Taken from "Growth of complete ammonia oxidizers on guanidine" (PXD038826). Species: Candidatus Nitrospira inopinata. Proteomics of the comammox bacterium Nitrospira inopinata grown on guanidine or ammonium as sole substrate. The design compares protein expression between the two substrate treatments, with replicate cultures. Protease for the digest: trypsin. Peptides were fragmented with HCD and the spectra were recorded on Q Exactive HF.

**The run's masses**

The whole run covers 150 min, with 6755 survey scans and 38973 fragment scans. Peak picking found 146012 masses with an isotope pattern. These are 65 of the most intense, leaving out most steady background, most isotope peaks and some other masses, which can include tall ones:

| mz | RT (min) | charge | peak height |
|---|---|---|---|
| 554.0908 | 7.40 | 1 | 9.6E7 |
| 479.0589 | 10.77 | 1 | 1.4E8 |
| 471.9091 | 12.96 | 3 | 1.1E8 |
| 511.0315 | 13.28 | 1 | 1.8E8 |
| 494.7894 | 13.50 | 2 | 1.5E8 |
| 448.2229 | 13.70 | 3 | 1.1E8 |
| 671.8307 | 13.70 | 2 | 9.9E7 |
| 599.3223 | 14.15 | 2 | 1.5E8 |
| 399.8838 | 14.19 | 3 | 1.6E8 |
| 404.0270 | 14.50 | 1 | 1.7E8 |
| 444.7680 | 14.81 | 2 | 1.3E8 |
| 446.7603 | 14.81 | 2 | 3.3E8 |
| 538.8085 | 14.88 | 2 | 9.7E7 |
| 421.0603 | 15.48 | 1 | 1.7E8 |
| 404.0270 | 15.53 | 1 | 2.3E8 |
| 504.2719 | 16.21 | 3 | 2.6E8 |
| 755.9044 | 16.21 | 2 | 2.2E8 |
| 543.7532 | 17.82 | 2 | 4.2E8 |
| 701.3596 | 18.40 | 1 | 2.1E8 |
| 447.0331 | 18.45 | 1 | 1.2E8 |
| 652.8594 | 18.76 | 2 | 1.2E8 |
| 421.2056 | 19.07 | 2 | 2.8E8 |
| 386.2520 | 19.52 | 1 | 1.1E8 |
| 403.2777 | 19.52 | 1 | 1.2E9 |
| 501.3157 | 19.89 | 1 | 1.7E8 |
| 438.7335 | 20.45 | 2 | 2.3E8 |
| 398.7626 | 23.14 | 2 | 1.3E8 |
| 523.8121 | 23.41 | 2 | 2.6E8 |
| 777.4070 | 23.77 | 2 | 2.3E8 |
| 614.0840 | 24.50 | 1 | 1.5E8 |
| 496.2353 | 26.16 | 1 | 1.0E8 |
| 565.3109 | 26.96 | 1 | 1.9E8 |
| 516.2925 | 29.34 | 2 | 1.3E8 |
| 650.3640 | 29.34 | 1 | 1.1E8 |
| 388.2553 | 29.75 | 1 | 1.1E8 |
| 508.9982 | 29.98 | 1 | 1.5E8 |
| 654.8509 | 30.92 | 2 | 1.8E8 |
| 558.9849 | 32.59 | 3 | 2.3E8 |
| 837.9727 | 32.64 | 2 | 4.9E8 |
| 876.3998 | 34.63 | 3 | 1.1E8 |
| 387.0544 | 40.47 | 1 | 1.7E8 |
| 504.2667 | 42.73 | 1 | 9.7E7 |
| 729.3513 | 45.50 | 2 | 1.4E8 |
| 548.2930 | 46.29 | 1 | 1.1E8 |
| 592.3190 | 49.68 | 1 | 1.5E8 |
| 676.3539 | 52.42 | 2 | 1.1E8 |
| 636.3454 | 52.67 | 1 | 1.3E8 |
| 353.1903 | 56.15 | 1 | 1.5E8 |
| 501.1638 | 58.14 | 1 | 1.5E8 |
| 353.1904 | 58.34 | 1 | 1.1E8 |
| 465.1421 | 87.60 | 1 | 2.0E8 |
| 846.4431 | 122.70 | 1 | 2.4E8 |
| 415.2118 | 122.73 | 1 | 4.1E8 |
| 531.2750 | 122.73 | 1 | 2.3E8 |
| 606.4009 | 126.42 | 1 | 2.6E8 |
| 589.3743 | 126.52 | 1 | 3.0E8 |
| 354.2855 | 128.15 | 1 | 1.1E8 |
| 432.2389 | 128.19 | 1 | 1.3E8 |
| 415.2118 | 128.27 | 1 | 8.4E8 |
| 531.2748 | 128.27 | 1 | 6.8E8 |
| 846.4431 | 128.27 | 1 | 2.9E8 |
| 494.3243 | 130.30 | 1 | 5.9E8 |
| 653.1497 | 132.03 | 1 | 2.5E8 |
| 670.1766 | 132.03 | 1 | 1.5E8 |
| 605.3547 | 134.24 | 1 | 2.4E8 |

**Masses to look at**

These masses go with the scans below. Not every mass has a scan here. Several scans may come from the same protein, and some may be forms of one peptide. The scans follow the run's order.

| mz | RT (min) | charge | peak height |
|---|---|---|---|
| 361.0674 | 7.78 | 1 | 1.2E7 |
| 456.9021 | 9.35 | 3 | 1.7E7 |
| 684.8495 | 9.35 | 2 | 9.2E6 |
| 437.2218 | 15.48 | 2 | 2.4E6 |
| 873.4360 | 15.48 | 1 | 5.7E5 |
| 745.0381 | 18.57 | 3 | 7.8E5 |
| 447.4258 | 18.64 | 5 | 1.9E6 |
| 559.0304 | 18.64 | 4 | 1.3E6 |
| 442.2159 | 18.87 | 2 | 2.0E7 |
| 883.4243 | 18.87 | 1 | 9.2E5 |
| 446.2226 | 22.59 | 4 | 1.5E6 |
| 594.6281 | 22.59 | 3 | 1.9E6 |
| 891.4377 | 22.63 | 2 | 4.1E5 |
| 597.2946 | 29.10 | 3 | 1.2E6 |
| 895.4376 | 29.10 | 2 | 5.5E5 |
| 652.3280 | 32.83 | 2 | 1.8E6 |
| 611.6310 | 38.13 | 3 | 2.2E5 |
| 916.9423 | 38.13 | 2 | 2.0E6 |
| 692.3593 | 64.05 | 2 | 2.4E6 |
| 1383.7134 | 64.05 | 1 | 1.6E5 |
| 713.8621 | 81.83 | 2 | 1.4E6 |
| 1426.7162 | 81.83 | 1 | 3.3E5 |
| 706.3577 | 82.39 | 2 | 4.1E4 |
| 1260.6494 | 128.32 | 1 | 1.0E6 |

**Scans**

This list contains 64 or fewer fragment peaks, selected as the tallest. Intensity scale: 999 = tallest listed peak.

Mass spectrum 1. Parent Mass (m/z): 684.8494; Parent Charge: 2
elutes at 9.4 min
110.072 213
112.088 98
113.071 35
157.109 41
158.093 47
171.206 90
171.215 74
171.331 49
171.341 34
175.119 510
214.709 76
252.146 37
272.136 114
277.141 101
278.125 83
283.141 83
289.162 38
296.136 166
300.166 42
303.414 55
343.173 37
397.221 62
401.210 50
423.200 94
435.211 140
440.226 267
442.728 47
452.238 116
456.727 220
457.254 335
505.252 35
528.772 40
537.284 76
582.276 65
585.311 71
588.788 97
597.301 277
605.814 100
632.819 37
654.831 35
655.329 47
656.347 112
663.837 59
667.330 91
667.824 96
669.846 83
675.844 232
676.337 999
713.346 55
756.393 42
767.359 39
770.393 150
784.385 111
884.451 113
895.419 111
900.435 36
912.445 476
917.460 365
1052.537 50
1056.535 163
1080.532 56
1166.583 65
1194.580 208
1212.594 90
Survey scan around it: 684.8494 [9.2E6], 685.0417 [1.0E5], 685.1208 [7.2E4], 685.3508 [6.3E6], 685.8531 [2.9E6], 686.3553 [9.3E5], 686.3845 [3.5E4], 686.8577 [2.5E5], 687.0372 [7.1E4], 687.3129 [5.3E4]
Candidates, best first:
* SAHRFNAQPANR, confident
From: Sulfatase-modifying factor enzyme-like domain-containing protein (NITINOP_0602, A0A0S4KQG7, Candidatus Nitrospira)
Ion assignments:
imm. H 110.072
imm. R-NH3 112.088
y1-H2O 157.109
y1-NH3 158.093
y1 175.119
y2-NH3 272.136
b3-H2O 278.125
int(PAN) 283.141
y2 289.162
b3 296.136
y3-NH3 343.173
b4-NH3 435.211
y4-NH3 440.226
b4 452.238
b8++ 456.727
y4 457.254
b9++ 505.252
y9-NH3++ 528.772
y9++ 537.284
b5-NH3 582.276
y5 585.311
b11-H2O++ 588.788
y10-NH3++ 597.301
y10++ 605.814
y11-NH3++ 632.819
y6 656.347
p-H2O++ 675.844
p-NH3++ 676.337
b6 713.346
a7 756.393
b7-NH3 767.359
y7 770.393
b7 784.385
a8 884.451
b8-NH3 895.419
y8-NH3 900.435
b8 912.445
y8 917.460
a10 1052.537
y9-NH3 1056.535
b10 1080.532
a11 1166.583
b11 1194.580

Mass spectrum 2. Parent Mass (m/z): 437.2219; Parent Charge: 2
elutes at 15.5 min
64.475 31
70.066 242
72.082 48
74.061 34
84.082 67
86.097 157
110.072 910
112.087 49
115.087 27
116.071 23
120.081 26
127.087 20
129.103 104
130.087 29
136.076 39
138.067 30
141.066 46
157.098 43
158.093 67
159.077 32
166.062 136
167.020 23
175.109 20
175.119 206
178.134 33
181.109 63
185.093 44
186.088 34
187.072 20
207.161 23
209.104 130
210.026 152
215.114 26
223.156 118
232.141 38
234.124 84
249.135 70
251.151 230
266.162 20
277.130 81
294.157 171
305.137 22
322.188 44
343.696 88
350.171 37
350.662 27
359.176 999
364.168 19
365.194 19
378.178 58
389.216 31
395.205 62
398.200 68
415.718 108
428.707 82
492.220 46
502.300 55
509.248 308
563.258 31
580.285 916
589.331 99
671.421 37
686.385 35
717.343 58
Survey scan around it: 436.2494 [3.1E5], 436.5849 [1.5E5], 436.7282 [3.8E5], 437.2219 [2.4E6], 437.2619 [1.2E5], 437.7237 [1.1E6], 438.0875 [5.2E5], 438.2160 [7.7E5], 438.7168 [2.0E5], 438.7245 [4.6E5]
Candidates, best first:
* [Carbamyl]-LHANYGR, probable
From: Sulfatase-modifying factor enzyme-like domain-containing protein (NITINOP_0602, A0A0S4KQG7, Candidatus Nitrospira)
Ion assignments:
imm. L/I 86.097
imm. H 110.072
imm. R-NH3 112.087
a1 129.103
imm. Y 136.076
b1 157.098
y1-NH3 158.093
y1 175.119
int(HA-CO) 181.109
int(AN) 186.088
int(HA) 209.104
y2-NH3 215.114
y2 232.141
a2 266.162
b2 294.157
y6-NH3++ 350.662
y6++ 359.176
b3 365.194
y3-NH3 378.178
y3 395.205
p-NH3++ 428.707
y4-NH3 492.220
y4 509.248
y5-NH3 563.258
y5 580.285
y6 717.343

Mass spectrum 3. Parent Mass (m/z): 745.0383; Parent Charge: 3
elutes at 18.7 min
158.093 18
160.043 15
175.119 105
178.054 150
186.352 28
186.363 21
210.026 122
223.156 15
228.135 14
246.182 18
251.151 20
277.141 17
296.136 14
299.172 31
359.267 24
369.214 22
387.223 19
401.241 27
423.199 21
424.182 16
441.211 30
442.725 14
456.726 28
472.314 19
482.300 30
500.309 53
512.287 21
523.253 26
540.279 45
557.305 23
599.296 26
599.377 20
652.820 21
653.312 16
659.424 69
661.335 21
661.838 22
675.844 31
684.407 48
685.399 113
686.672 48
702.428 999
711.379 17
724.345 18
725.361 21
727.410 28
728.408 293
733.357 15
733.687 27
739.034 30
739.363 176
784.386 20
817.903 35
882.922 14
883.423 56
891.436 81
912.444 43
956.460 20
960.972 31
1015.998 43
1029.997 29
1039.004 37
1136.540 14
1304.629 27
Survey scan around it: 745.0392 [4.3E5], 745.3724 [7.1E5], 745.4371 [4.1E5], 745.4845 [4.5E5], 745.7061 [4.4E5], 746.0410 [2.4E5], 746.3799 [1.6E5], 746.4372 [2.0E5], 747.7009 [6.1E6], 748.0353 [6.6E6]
Against scan 1, the neutral mass is about 864.41 Da heavier. Recurring here: that scan's b3, b7, b8, b8++ and y1.
Candidates, best first:
* SAHRFNAQPANRHFGYGFR, confident
From: Sulfatase-modifying factor enzyme-like domain-containing protein (NITINOP_0602, A0A0S4KQG7, Candidatus Nitrospira)
Ion assignments:
y1-NH3 158.093
y1 175.119
b3 296.136
b8++ 456.726
y11-NH3++ 652.820
y11++ 661.335
y11++ M+1 661.838
b12++ 675.844
y12++ 725.361
p-H2O+++ 739.034
p-NH3+++ 739.363
b7 784.386
b14++ 817.903
y15-NH3++ 882.922
y7 883.423
y15++ 891.436
b8 912.444
b17++ 956.460
y16-NH3++ 960.972
b18++ 1029.997
y9-NH3 1136.540
y11-NH3 1304.629

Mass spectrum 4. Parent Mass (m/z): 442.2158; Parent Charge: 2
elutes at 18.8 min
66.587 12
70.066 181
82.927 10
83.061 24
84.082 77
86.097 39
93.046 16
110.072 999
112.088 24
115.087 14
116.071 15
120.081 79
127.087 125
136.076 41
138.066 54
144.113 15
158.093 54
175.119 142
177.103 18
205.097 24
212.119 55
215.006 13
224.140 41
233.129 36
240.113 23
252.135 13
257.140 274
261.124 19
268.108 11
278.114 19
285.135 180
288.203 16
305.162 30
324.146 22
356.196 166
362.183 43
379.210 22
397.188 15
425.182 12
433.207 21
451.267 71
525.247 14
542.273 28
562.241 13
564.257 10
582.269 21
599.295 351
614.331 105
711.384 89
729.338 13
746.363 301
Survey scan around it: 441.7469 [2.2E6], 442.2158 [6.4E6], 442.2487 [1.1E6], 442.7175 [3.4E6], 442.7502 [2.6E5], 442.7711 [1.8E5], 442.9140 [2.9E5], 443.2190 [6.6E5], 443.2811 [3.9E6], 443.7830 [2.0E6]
Candidates, best first:
* HFGYGFR, confident
From: Sulfatase-modifying factor enzyme-like domain-containing protein (NITINOP_0602, A0A0S4KQG7, Candidatus Nitrospira)
Ion assignments:
imm. H 110.072
imm. R-NH3 112.088
imm. F 120.081
imm. Y 136.076
y1-NH3 158.093
y1 175.119
int(FG-CO) 177.103
int(FG) 205.097
a2 257.140
int(GYG) 278.114
b2 285.135
y2-NH3 305.162
b3-H2O 324.146
y3-NH3 362.183
y3 379.210
int(FGYG) 425.182
p-H2O++ 433.207
y4-NH3 525.247
y4 542.273
b5 562.241
y5-NH3 582.269
y5 599.295
y6-NH3 729.338
y6 746.363

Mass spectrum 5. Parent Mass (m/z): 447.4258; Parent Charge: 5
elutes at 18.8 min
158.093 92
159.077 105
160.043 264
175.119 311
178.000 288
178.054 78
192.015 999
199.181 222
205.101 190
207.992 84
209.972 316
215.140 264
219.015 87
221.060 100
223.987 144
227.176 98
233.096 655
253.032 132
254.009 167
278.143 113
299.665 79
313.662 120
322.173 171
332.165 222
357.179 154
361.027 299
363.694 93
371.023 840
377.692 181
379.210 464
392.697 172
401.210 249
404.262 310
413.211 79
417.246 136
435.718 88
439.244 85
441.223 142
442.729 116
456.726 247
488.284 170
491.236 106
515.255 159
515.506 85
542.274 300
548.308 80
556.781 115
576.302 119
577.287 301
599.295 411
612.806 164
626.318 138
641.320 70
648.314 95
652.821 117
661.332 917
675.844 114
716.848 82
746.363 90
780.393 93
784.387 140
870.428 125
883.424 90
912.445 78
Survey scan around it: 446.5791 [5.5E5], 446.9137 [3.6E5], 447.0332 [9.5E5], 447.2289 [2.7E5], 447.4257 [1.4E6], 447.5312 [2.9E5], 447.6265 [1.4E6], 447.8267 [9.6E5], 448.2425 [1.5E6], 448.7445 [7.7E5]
The same neutral mass as scan 3, in a different charge state and at about the same time. Recurring here: that scan's b7, b8, b8++, b12++, y1, y7 and y11++.
Candidates, best first:
* SAHRFNAQPANRHFGYGFR, confident
From: Sulfatase-modifying factor enzyme-like domain-containing protein (NITINOP_0602, A0A0S4KQG7, Candidatus Nitrospira)
Ion assignments:
y1-NH3 158.093
b2 159.077
y1 175.119
b6++ 357.179
y3 379.210
b7++ 392.697
int(PANR) 439.244
y11+++ 441.223
b8++ 456.726
y4 542.274
int(PANRH) 576.302
y9++ 577.287
y10++ 612.806
y11-NH3++ 652.821
y11++ 661.332
b12++ 675.844
y12-NH3++ 716.848
y6 746.363
b7 784.387
y7 883.424
b8 912.445

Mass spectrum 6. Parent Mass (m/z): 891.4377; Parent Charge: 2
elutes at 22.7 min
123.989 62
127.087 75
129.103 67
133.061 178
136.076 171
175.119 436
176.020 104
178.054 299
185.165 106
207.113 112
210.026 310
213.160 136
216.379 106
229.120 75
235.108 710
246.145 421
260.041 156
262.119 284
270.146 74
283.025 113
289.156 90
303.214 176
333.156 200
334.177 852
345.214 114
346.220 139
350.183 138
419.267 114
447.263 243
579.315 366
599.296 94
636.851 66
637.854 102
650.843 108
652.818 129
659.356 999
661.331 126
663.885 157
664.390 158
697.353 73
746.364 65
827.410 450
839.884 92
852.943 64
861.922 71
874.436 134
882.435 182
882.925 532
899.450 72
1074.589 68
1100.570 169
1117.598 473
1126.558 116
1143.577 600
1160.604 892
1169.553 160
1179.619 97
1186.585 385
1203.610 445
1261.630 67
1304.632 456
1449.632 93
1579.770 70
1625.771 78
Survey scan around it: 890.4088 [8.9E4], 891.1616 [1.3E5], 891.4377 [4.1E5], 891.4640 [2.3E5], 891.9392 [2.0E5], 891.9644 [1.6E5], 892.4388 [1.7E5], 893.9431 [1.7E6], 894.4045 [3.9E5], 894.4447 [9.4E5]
Against scan 5, the neutral mass is about 451.23 Da lighter. Shared peaks include scan 5's y1, y6 and y11++. Shifted by that mass: scan 5's b7 to 333.156 (b3 here).
Candidates, best first:
* FNAQPANRHFGYGFR, confident
From: Sulfatase-modifying factor enzyme-like domain-containing protein (NITINOP_0602, A0A0S4KQG7, Candidatus Nitrospira)
Ion assignments:
imm. Y 136.076
y1 175.119
b2 262.119
b3 333.156
y5 599.296
y11-NH3++ 652.818
y11++ 661.331
y6 746.364
p-H2O++ 882.435
p-NH3++ 882.925
b8 899.450
y11-NH3 1304.632

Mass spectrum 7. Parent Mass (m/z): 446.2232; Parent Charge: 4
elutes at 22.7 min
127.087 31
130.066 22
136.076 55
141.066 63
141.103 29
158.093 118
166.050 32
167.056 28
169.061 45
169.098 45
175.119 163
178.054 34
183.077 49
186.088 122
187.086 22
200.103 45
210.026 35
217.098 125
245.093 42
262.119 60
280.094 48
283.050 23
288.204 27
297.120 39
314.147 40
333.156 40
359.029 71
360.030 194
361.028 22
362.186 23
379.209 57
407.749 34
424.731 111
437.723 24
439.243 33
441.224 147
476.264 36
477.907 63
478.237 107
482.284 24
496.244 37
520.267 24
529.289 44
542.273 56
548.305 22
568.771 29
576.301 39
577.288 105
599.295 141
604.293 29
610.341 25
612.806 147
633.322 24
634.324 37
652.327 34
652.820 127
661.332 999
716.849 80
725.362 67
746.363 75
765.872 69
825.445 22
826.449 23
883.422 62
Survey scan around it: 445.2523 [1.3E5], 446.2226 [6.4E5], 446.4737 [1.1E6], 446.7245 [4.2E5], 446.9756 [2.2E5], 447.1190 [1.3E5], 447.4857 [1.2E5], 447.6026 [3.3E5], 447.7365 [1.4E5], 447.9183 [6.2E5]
Same neutral mass as scan 6, at another charge and at about the same time. Recurring here: that scan's b2, b3, y1, y5, y6 and y11++.
Candidates, best first:
* FNAQPANRHFGYGFR, confident
From: Sulfatase-modifying factor enzyme-like domain-containing protein (NITINOP_0602, A0A0S4KQG7, Candidatus Nitrospira)
Ion assignments:
imm. Y 136.076
int(PA-CO) 141.103
y1-NH3 158.093
int(PA) 169.098
y1 175.119
int(NA) 186.088
int(AQ) 200.103
b2-NH3 245.093
b2 262.119
int(NAQ) 314.147
b3 333.156
y3-NH3 362.186
y3 379.209
int(PANR) 439.243
y11+++ 441.224
y8++ 520.267
y4 542.273
y9-NH3++ 568.771
int(PANRH) 576.301
y9++ 577.288
y5 599.295
y10-NH3++ 604.293
y10++ 612.806
y11-NH3++ 652.820
y11++ 661.332
y12-NH3++ 716.849
y12++ 725.362
y6 746.363
y7 883.422

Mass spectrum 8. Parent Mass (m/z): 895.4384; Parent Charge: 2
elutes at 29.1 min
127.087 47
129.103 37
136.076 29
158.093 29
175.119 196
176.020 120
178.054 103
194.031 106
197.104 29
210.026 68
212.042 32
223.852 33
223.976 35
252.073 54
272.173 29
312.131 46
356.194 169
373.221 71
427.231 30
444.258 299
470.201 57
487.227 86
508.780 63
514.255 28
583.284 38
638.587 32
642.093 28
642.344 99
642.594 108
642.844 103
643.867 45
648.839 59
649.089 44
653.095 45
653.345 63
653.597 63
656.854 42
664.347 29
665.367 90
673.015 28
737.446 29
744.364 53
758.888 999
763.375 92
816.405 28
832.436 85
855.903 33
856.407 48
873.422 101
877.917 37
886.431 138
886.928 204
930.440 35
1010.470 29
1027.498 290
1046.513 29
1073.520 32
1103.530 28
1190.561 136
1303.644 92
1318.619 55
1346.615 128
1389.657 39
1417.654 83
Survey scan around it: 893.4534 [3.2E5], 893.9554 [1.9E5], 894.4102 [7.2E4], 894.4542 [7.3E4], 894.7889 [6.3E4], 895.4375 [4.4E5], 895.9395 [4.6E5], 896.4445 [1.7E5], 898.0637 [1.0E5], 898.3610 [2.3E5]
Candidates, best first:
* GTDGRIYPWGNEAPTR, confident
From: Sulfatase-modifying factor enzyme-like domain-containing protein (NITINOP_0602, A0A0S4KQG7, Candidatus Nitrospira)
Ion assignments:
imm. Y 136.076
y1-NH3 158.093
y1 175.119
y3-NH3 356.194
y3 373.221
y4-NH3 427.231
y4 444.258
b5-NH3 470.201
b5 487.227
y9++ 514.255
b6-NH3 583.284
y7 744.364
y13++ 758.888
b7 763.375
y14++ 816.405
p-H2O++ 886.431
p-NH3++ 886.928
y8 930.440
y9-NH3 1010.470
y9 1027.498
b9 1046.513
b10 1103.530
y10 1190.561
y11 1303.644
a12 1318.619
b12 1346.615
a13 1389.657
b13 1417.654

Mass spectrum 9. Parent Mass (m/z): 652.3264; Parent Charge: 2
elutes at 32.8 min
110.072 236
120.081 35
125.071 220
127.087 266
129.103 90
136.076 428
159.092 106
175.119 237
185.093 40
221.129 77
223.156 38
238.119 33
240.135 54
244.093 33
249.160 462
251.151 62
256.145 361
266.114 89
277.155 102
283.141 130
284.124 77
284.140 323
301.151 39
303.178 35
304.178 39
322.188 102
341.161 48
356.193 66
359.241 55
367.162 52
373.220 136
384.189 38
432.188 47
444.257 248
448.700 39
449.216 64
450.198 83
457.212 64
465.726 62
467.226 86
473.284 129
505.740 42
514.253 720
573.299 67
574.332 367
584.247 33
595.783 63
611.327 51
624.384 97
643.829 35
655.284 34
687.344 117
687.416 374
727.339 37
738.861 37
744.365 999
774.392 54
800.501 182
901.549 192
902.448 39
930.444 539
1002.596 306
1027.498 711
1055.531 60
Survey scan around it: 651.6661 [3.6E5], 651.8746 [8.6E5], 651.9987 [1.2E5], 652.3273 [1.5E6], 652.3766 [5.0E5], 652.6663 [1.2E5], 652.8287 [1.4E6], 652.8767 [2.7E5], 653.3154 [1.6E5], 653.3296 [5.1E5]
Relative to scan 8, this peptide measures about 486.22 Da lighter. Shared peaks include that scan's y1, y3, y4, y7, y8, y9 and y9++. Moved by the same mass: scan 8's b7 to 277.155 (b2 here).
Candidates, best first:
* IYPWGNEAPTR, confident
From: Sulfatase-modifying factor enzyme-like domain-containing protein (NITINOP_0602, A0A0S4KQG7, Candidatus Nitrospira)
Ion assignments:
imm. Y 136.076
imm. W 159.092
y1 175.119
int(NE) 244.093
a2 249.160
int(PW-CO) 256.145
b2 277.155
int(PW) 284.140
int(PWG) 341.161
y3 373.220
y4 444.257
y8-NH3++ 457.212
y8++ 465.726
y9-NH3++ 505.740
y9++ 514.253
y5 573.299
int(PWGNE) 584.247
y10++ 595.783
int(PWGNEA) 655.284
y6 687.344
y7-NH3 727.339
y7 744.365
y8 930.444
y9 1027.498

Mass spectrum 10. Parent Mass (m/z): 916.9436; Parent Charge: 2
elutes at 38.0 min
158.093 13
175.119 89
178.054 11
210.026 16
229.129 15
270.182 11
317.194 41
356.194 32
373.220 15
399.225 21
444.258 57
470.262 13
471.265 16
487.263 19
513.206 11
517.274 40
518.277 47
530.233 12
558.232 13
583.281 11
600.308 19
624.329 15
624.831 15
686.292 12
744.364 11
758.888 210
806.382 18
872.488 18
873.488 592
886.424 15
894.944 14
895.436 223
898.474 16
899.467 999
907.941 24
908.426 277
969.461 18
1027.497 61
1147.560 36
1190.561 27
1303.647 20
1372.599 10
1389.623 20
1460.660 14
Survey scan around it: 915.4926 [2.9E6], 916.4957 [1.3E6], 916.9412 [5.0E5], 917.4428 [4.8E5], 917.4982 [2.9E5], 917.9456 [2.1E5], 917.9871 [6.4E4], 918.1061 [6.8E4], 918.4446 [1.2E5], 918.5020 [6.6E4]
Against scan 8, the neutral mass is about 43.01 Da heavier. The peaks in common include that scan's y1, y3, y4, y7, y9, y10, y11 and y13++. Moved by the same mass: that scan's b5 to 530.233, b7 to 806.382, b12 to 1389.623, b13 to 1460.660.
Candidates, best first:
* [Carbamyl]-GTDGRIYPWGNEAPTR, probable
From: Sulfatase-modifying factor enzyme-like domain-containing protein (NITINOP_0602, A0A0S4KQG7, Candidatus Nitrospira)
Ion assignments:
y1-NH3 158.093
y1 175.119
y3-NH3 356.194
y3 373.220
y4 444.258
b5-NH3 513.206
b5 530.233
y7 744.364
y13++ 758.888
b7 806.382
p-H2O++ 907.941
p-NH3++ 908.426
y9 1027.497
y10 1190.561
y11 1303.647
b12-NH3 1372.599
b12 1389.623
b13 1460.660

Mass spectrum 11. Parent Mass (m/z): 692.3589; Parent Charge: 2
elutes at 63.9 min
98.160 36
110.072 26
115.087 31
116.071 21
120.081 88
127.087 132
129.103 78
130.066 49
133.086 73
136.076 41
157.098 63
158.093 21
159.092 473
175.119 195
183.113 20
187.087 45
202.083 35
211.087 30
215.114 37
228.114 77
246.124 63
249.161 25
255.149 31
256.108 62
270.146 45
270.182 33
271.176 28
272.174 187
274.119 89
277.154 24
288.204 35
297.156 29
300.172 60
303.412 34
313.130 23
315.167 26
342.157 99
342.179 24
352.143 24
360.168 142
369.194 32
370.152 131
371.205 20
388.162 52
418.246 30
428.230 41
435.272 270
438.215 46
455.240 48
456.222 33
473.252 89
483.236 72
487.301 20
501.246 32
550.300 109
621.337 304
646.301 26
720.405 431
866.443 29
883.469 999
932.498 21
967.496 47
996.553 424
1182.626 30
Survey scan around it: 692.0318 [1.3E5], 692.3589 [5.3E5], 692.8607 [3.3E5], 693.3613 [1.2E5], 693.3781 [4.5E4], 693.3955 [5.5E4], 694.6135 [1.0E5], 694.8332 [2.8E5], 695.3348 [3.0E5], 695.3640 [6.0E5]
Candidates, best first:
* GGSWLYVADFLR, confident
From: Sulfatase-modifying factor enzyme-like domain-containing protein (NITINOP_0602, A0A0S4KQG7, Candidatus Nitrospira)
Ion assignments:
imm. F 120.081
imm. Y 136.076
y1-NH3 158.093
imm. W 159.092
y1 175.119
b3 202.083
int(SW-CO) 246.124
int(LY-CO) 249.161
int(SW-H2O) 256.108
y2-NH3 271.176
int(WL-CO) 272.174
int(SW) 274.119
int(LY) 277.154
y2 288.204
int(WL) 300.172
a4 360.168
b4-H2O 370.152
b4 388.162
y3-NH3 418.246
y3 435.272
a5 473.252
b5-H2O 483.236
b5 501.246
y4 550.300
y5 621.337
b6-H2O 646.301
y6 720.405
y7-NH3 866.443
y7 883.469
y8 996.553
y9 1182.626

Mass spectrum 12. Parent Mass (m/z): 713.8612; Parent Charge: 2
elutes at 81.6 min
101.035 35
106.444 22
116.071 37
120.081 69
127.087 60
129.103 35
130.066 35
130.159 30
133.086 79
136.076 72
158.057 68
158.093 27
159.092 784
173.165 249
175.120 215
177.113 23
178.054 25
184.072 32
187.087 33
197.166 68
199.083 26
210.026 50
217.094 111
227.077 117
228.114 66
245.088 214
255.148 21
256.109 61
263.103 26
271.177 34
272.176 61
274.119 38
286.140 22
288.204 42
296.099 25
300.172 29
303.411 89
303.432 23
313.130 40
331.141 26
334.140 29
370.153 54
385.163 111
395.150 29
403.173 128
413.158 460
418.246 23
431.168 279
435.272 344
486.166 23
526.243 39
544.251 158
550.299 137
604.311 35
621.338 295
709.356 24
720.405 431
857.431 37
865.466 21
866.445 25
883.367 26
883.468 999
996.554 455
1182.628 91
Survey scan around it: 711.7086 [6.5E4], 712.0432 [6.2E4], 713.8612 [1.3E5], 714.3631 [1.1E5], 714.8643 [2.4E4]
Relative to scan 11, the neutral mass is about 43.00 Da heavier. Recurring here: that scan's y2, y3, y4, y5, y6, y7, y8 and y9. Moved by the same mass: scan 11's b3 to 245.088, b4 to 431.168, b5 to 544.251.
Candidates, best first:
* [Carbamyl]-GGSWLYVADFLR, probable
From: Sulfatase-modifying factor enzyme-like domain-containing protein (NITINOP_0602, A0A0S4KQG7, Candidatus Nitrospira)
Ion assignments:
b1 101.035
imm. F 120.081
imm. Y 136.076
b2 158.057
y1-NH3 158.093
imm. W 159.092
y1 175.120
a3 217.094
b3-H2O 227.077
b3 245.088
int(SW-H2O) 256.109
int(DF) 263.103
y2-NH3 271.177
int(WL-CO) 272.176
int(SW) 274.119
int(VAD) 286.140
y2 288.204
int(WL) 300.172
int(GSW-H2O) 313.130
int(GSW) 331.141
int(ADF) 334.140
a4 403.173
b4-H2O 413.158
y3-NH3 418.246
b4 431.168
y3 435.272
b5-H2O 526.243
b5 544.251
y4 550.299
y5-NH3 604.311
y5 621.338
y6 720.405
y7-H2O 865.466
y7-NH3 866.445
y7 883.468
y8 996.554
y9 1182.628

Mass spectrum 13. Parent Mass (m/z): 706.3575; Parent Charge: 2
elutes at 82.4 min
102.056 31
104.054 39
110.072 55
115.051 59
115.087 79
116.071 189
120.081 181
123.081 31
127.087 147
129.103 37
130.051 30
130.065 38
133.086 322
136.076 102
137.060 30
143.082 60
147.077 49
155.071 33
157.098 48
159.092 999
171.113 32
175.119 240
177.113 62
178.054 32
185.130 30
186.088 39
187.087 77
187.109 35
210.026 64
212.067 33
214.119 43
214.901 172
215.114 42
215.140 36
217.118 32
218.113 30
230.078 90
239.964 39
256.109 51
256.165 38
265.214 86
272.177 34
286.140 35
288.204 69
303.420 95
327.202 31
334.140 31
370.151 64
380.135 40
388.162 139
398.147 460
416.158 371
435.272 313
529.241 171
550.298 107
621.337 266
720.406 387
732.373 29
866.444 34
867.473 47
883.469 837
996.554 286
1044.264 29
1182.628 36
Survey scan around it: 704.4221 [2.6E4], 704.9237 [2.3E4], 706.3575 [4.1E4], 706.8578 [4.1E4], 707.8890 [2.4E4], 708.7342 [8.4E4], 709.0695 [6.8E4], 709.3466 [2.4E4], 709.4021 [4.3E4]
Relative to scan 11, this peptide measures about 28.00 Da heavier. The peaks in common include scan 11's y2, y3, y4, y5, y6, y7, y8 and y9. Shifted by that mass: scan 11's b3 to 230.078, b4 to 416.158, b5 to 529.241.
Candidates, best first:
* [Formyl]-GGSWLYVADFLR, likely
* GGS[Formyl]WLYVADFLR, unlikely
The site of the modification is ambiguous.
From: Sulfatase-modifying factor enzyme-like domain-containing protein (NITINOP_0602, A0A0S4KQG7, Candidatus Nitrospira)
Ion assignments for the leading candidate:
a2 115.051
imm. F 120.081
imm. Y 136.076
imm. W 159.092
int(VA) 171.113
y1 175.119
b3-H2O 212.067
b3 230.078
int(VAD) 286.140
y2 288.204
int(ADF) 334.140
a4 388.162
b4-H2O 398.147
b4 416.158
y3 435.272
b5 529.241
y4 550.298
y5 621.337
y6 720.406
y7-NH3 866.444
y7 883.469
y8 996.554
y9 1182.628

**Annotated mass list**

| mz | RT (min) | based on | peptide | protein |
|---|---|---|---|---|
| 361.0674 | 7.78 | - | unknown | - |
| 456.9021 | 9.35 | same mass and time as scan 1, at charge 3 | SAHRFNAQPANR | Sulfatase-modifying factor enzyme-like domain-containing protein (A0A0S4KQG7) |
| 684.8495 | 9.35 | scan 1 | SAHRFNAQPANR | Sulfatase-modifying factor enzyme-like domain-containing protein (A0A0S4KQG7) |
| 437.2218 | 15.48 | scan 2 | [Carbamyl]-LHANYGR | Sulfatase-modifying factor enzyme-like domain-containing protein (A0A0S4KQG7) |
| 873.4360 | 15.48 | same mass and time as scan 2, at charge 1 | [Carbamyl]-LHANYGR | Sulfatase-modifying factor enzyme-like domain-containing protein (A0A0S4KQG7) |
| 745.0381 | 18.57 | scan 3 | SAHRFNAQPANRHFGYGFR | Sulfatase-modifying factor enzyme-like domain-containing protein (A0A0S4KQG7) |
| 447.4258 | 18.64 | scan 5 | SAHRFNAQPANRHFGYGFR | Sulfatase-modifying factor enzyme-like domain-containing protein (A0A0S4KQG7) |
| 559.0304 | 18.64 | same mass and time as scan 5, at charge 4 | SAHRFNAQPANRHFGYGFR | Sulfatase-modifying factor enzyme-like domain-containing protein (A0A0S4KQG7) |
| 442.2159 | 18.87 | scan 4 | HFGYGFR | Sulfatase-modifying factor enzyme-like domain-containing protein (A0A0S4KQG7) |
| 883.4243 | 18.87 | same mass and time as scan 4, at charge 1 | HFGYGFR | Sulfatase-modifying factor enzyme-like domain-containing protein (A0A0S4KQG7) |
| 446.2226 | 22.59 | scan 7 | FNAQPANRHFGYGFR | Sulfatase-modifying factor enzyme-like domain-containing protein (A0A0S4KQG7) |
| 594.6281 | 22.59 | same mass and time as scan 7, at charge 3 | FNAQPANRHFGYGFR | Sulfatase-modifying factor enzyme-like domain-containing protein (A0A0S4KQG7) |
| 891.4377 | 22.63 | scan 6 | FNAQPANRHFGYGFR | Sulfatase-modifying factor enzyme-like domain-containing protein (A0A0S4KQG7) |
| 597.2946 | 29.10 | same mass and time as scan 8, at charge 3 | GTDGRIYPWGNEAPTR | Sulfatase-modifying factor enzyme-like domain-containing protein (A0A0S4KQG7) |
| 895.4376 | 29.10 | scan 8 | GTDGRIYPWGNEAPTR | Sulfatase-modifying factor enzyme-like domain-containing protein (A0A0S4KQG7) |
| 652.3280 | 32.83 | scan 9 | IYPWGNEAPTR | Sulfatase-modifying factor enzyme-like domain-containing protein (A0A0S4KQG7) |
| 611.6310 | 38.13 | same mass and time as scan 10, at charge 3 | [Carbamyl]-GTDGRIYPWGNEAPTR | Sulfatase-modifying factor enzyme-like domain-containing protein (A0A0S4KQG7) |
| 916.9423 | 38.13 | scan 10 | [Carbamyl]-GTDGRIYPWGNEAPTR | Sulfatase-modifying factor enzyme-like domain-containing protein (A0A0S4KQG7) |
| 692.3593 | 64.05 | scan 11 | GGSWLYVADFLR | Sulfatase-modifying factor enzyme-like domain-containing protein (A0A0S4KQG7) |
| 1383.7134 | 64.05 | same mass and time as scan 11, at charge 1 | GGSWLYVADFLR | Sulfatase-modifying factor enzyme-like domain-containing protein (A0A0S4KQG7) |
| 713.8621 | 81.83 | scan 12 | [Carbamyl]-GGSWLYVADFLR | Sulfatase-modifying factor enzyme-like domain-containing protein (A0A0S4KQG7) |
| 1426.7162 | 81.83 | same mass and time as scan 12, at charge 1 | [Carbamyl]-GGSWLYVADFLR | Sulfatase-modifying factor enzyme-like domain-containing protein (A0A0S4KQG7) |
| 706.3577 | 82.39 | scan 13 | [Formyl]-GGSWLYVADFLR (site uncertain) | Sulfatase-modifying factor enzyme-like domain-containing protein (A0A0S4KQG7) |
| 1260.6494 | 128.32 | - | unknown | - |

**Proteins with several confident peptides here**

- Scans 1, 2, 3, 4, 5, 6, 7, 8, 9, 10, 11, 12 and 13: 8 peptides of Sulfatase-modifying factor enzyme-like domain-containing protein (NITINOP_0602, A0A0S4KQG7, Candidatus Nitrospira). These scans cover residues 294-316 and 381-411 of its 416 residues.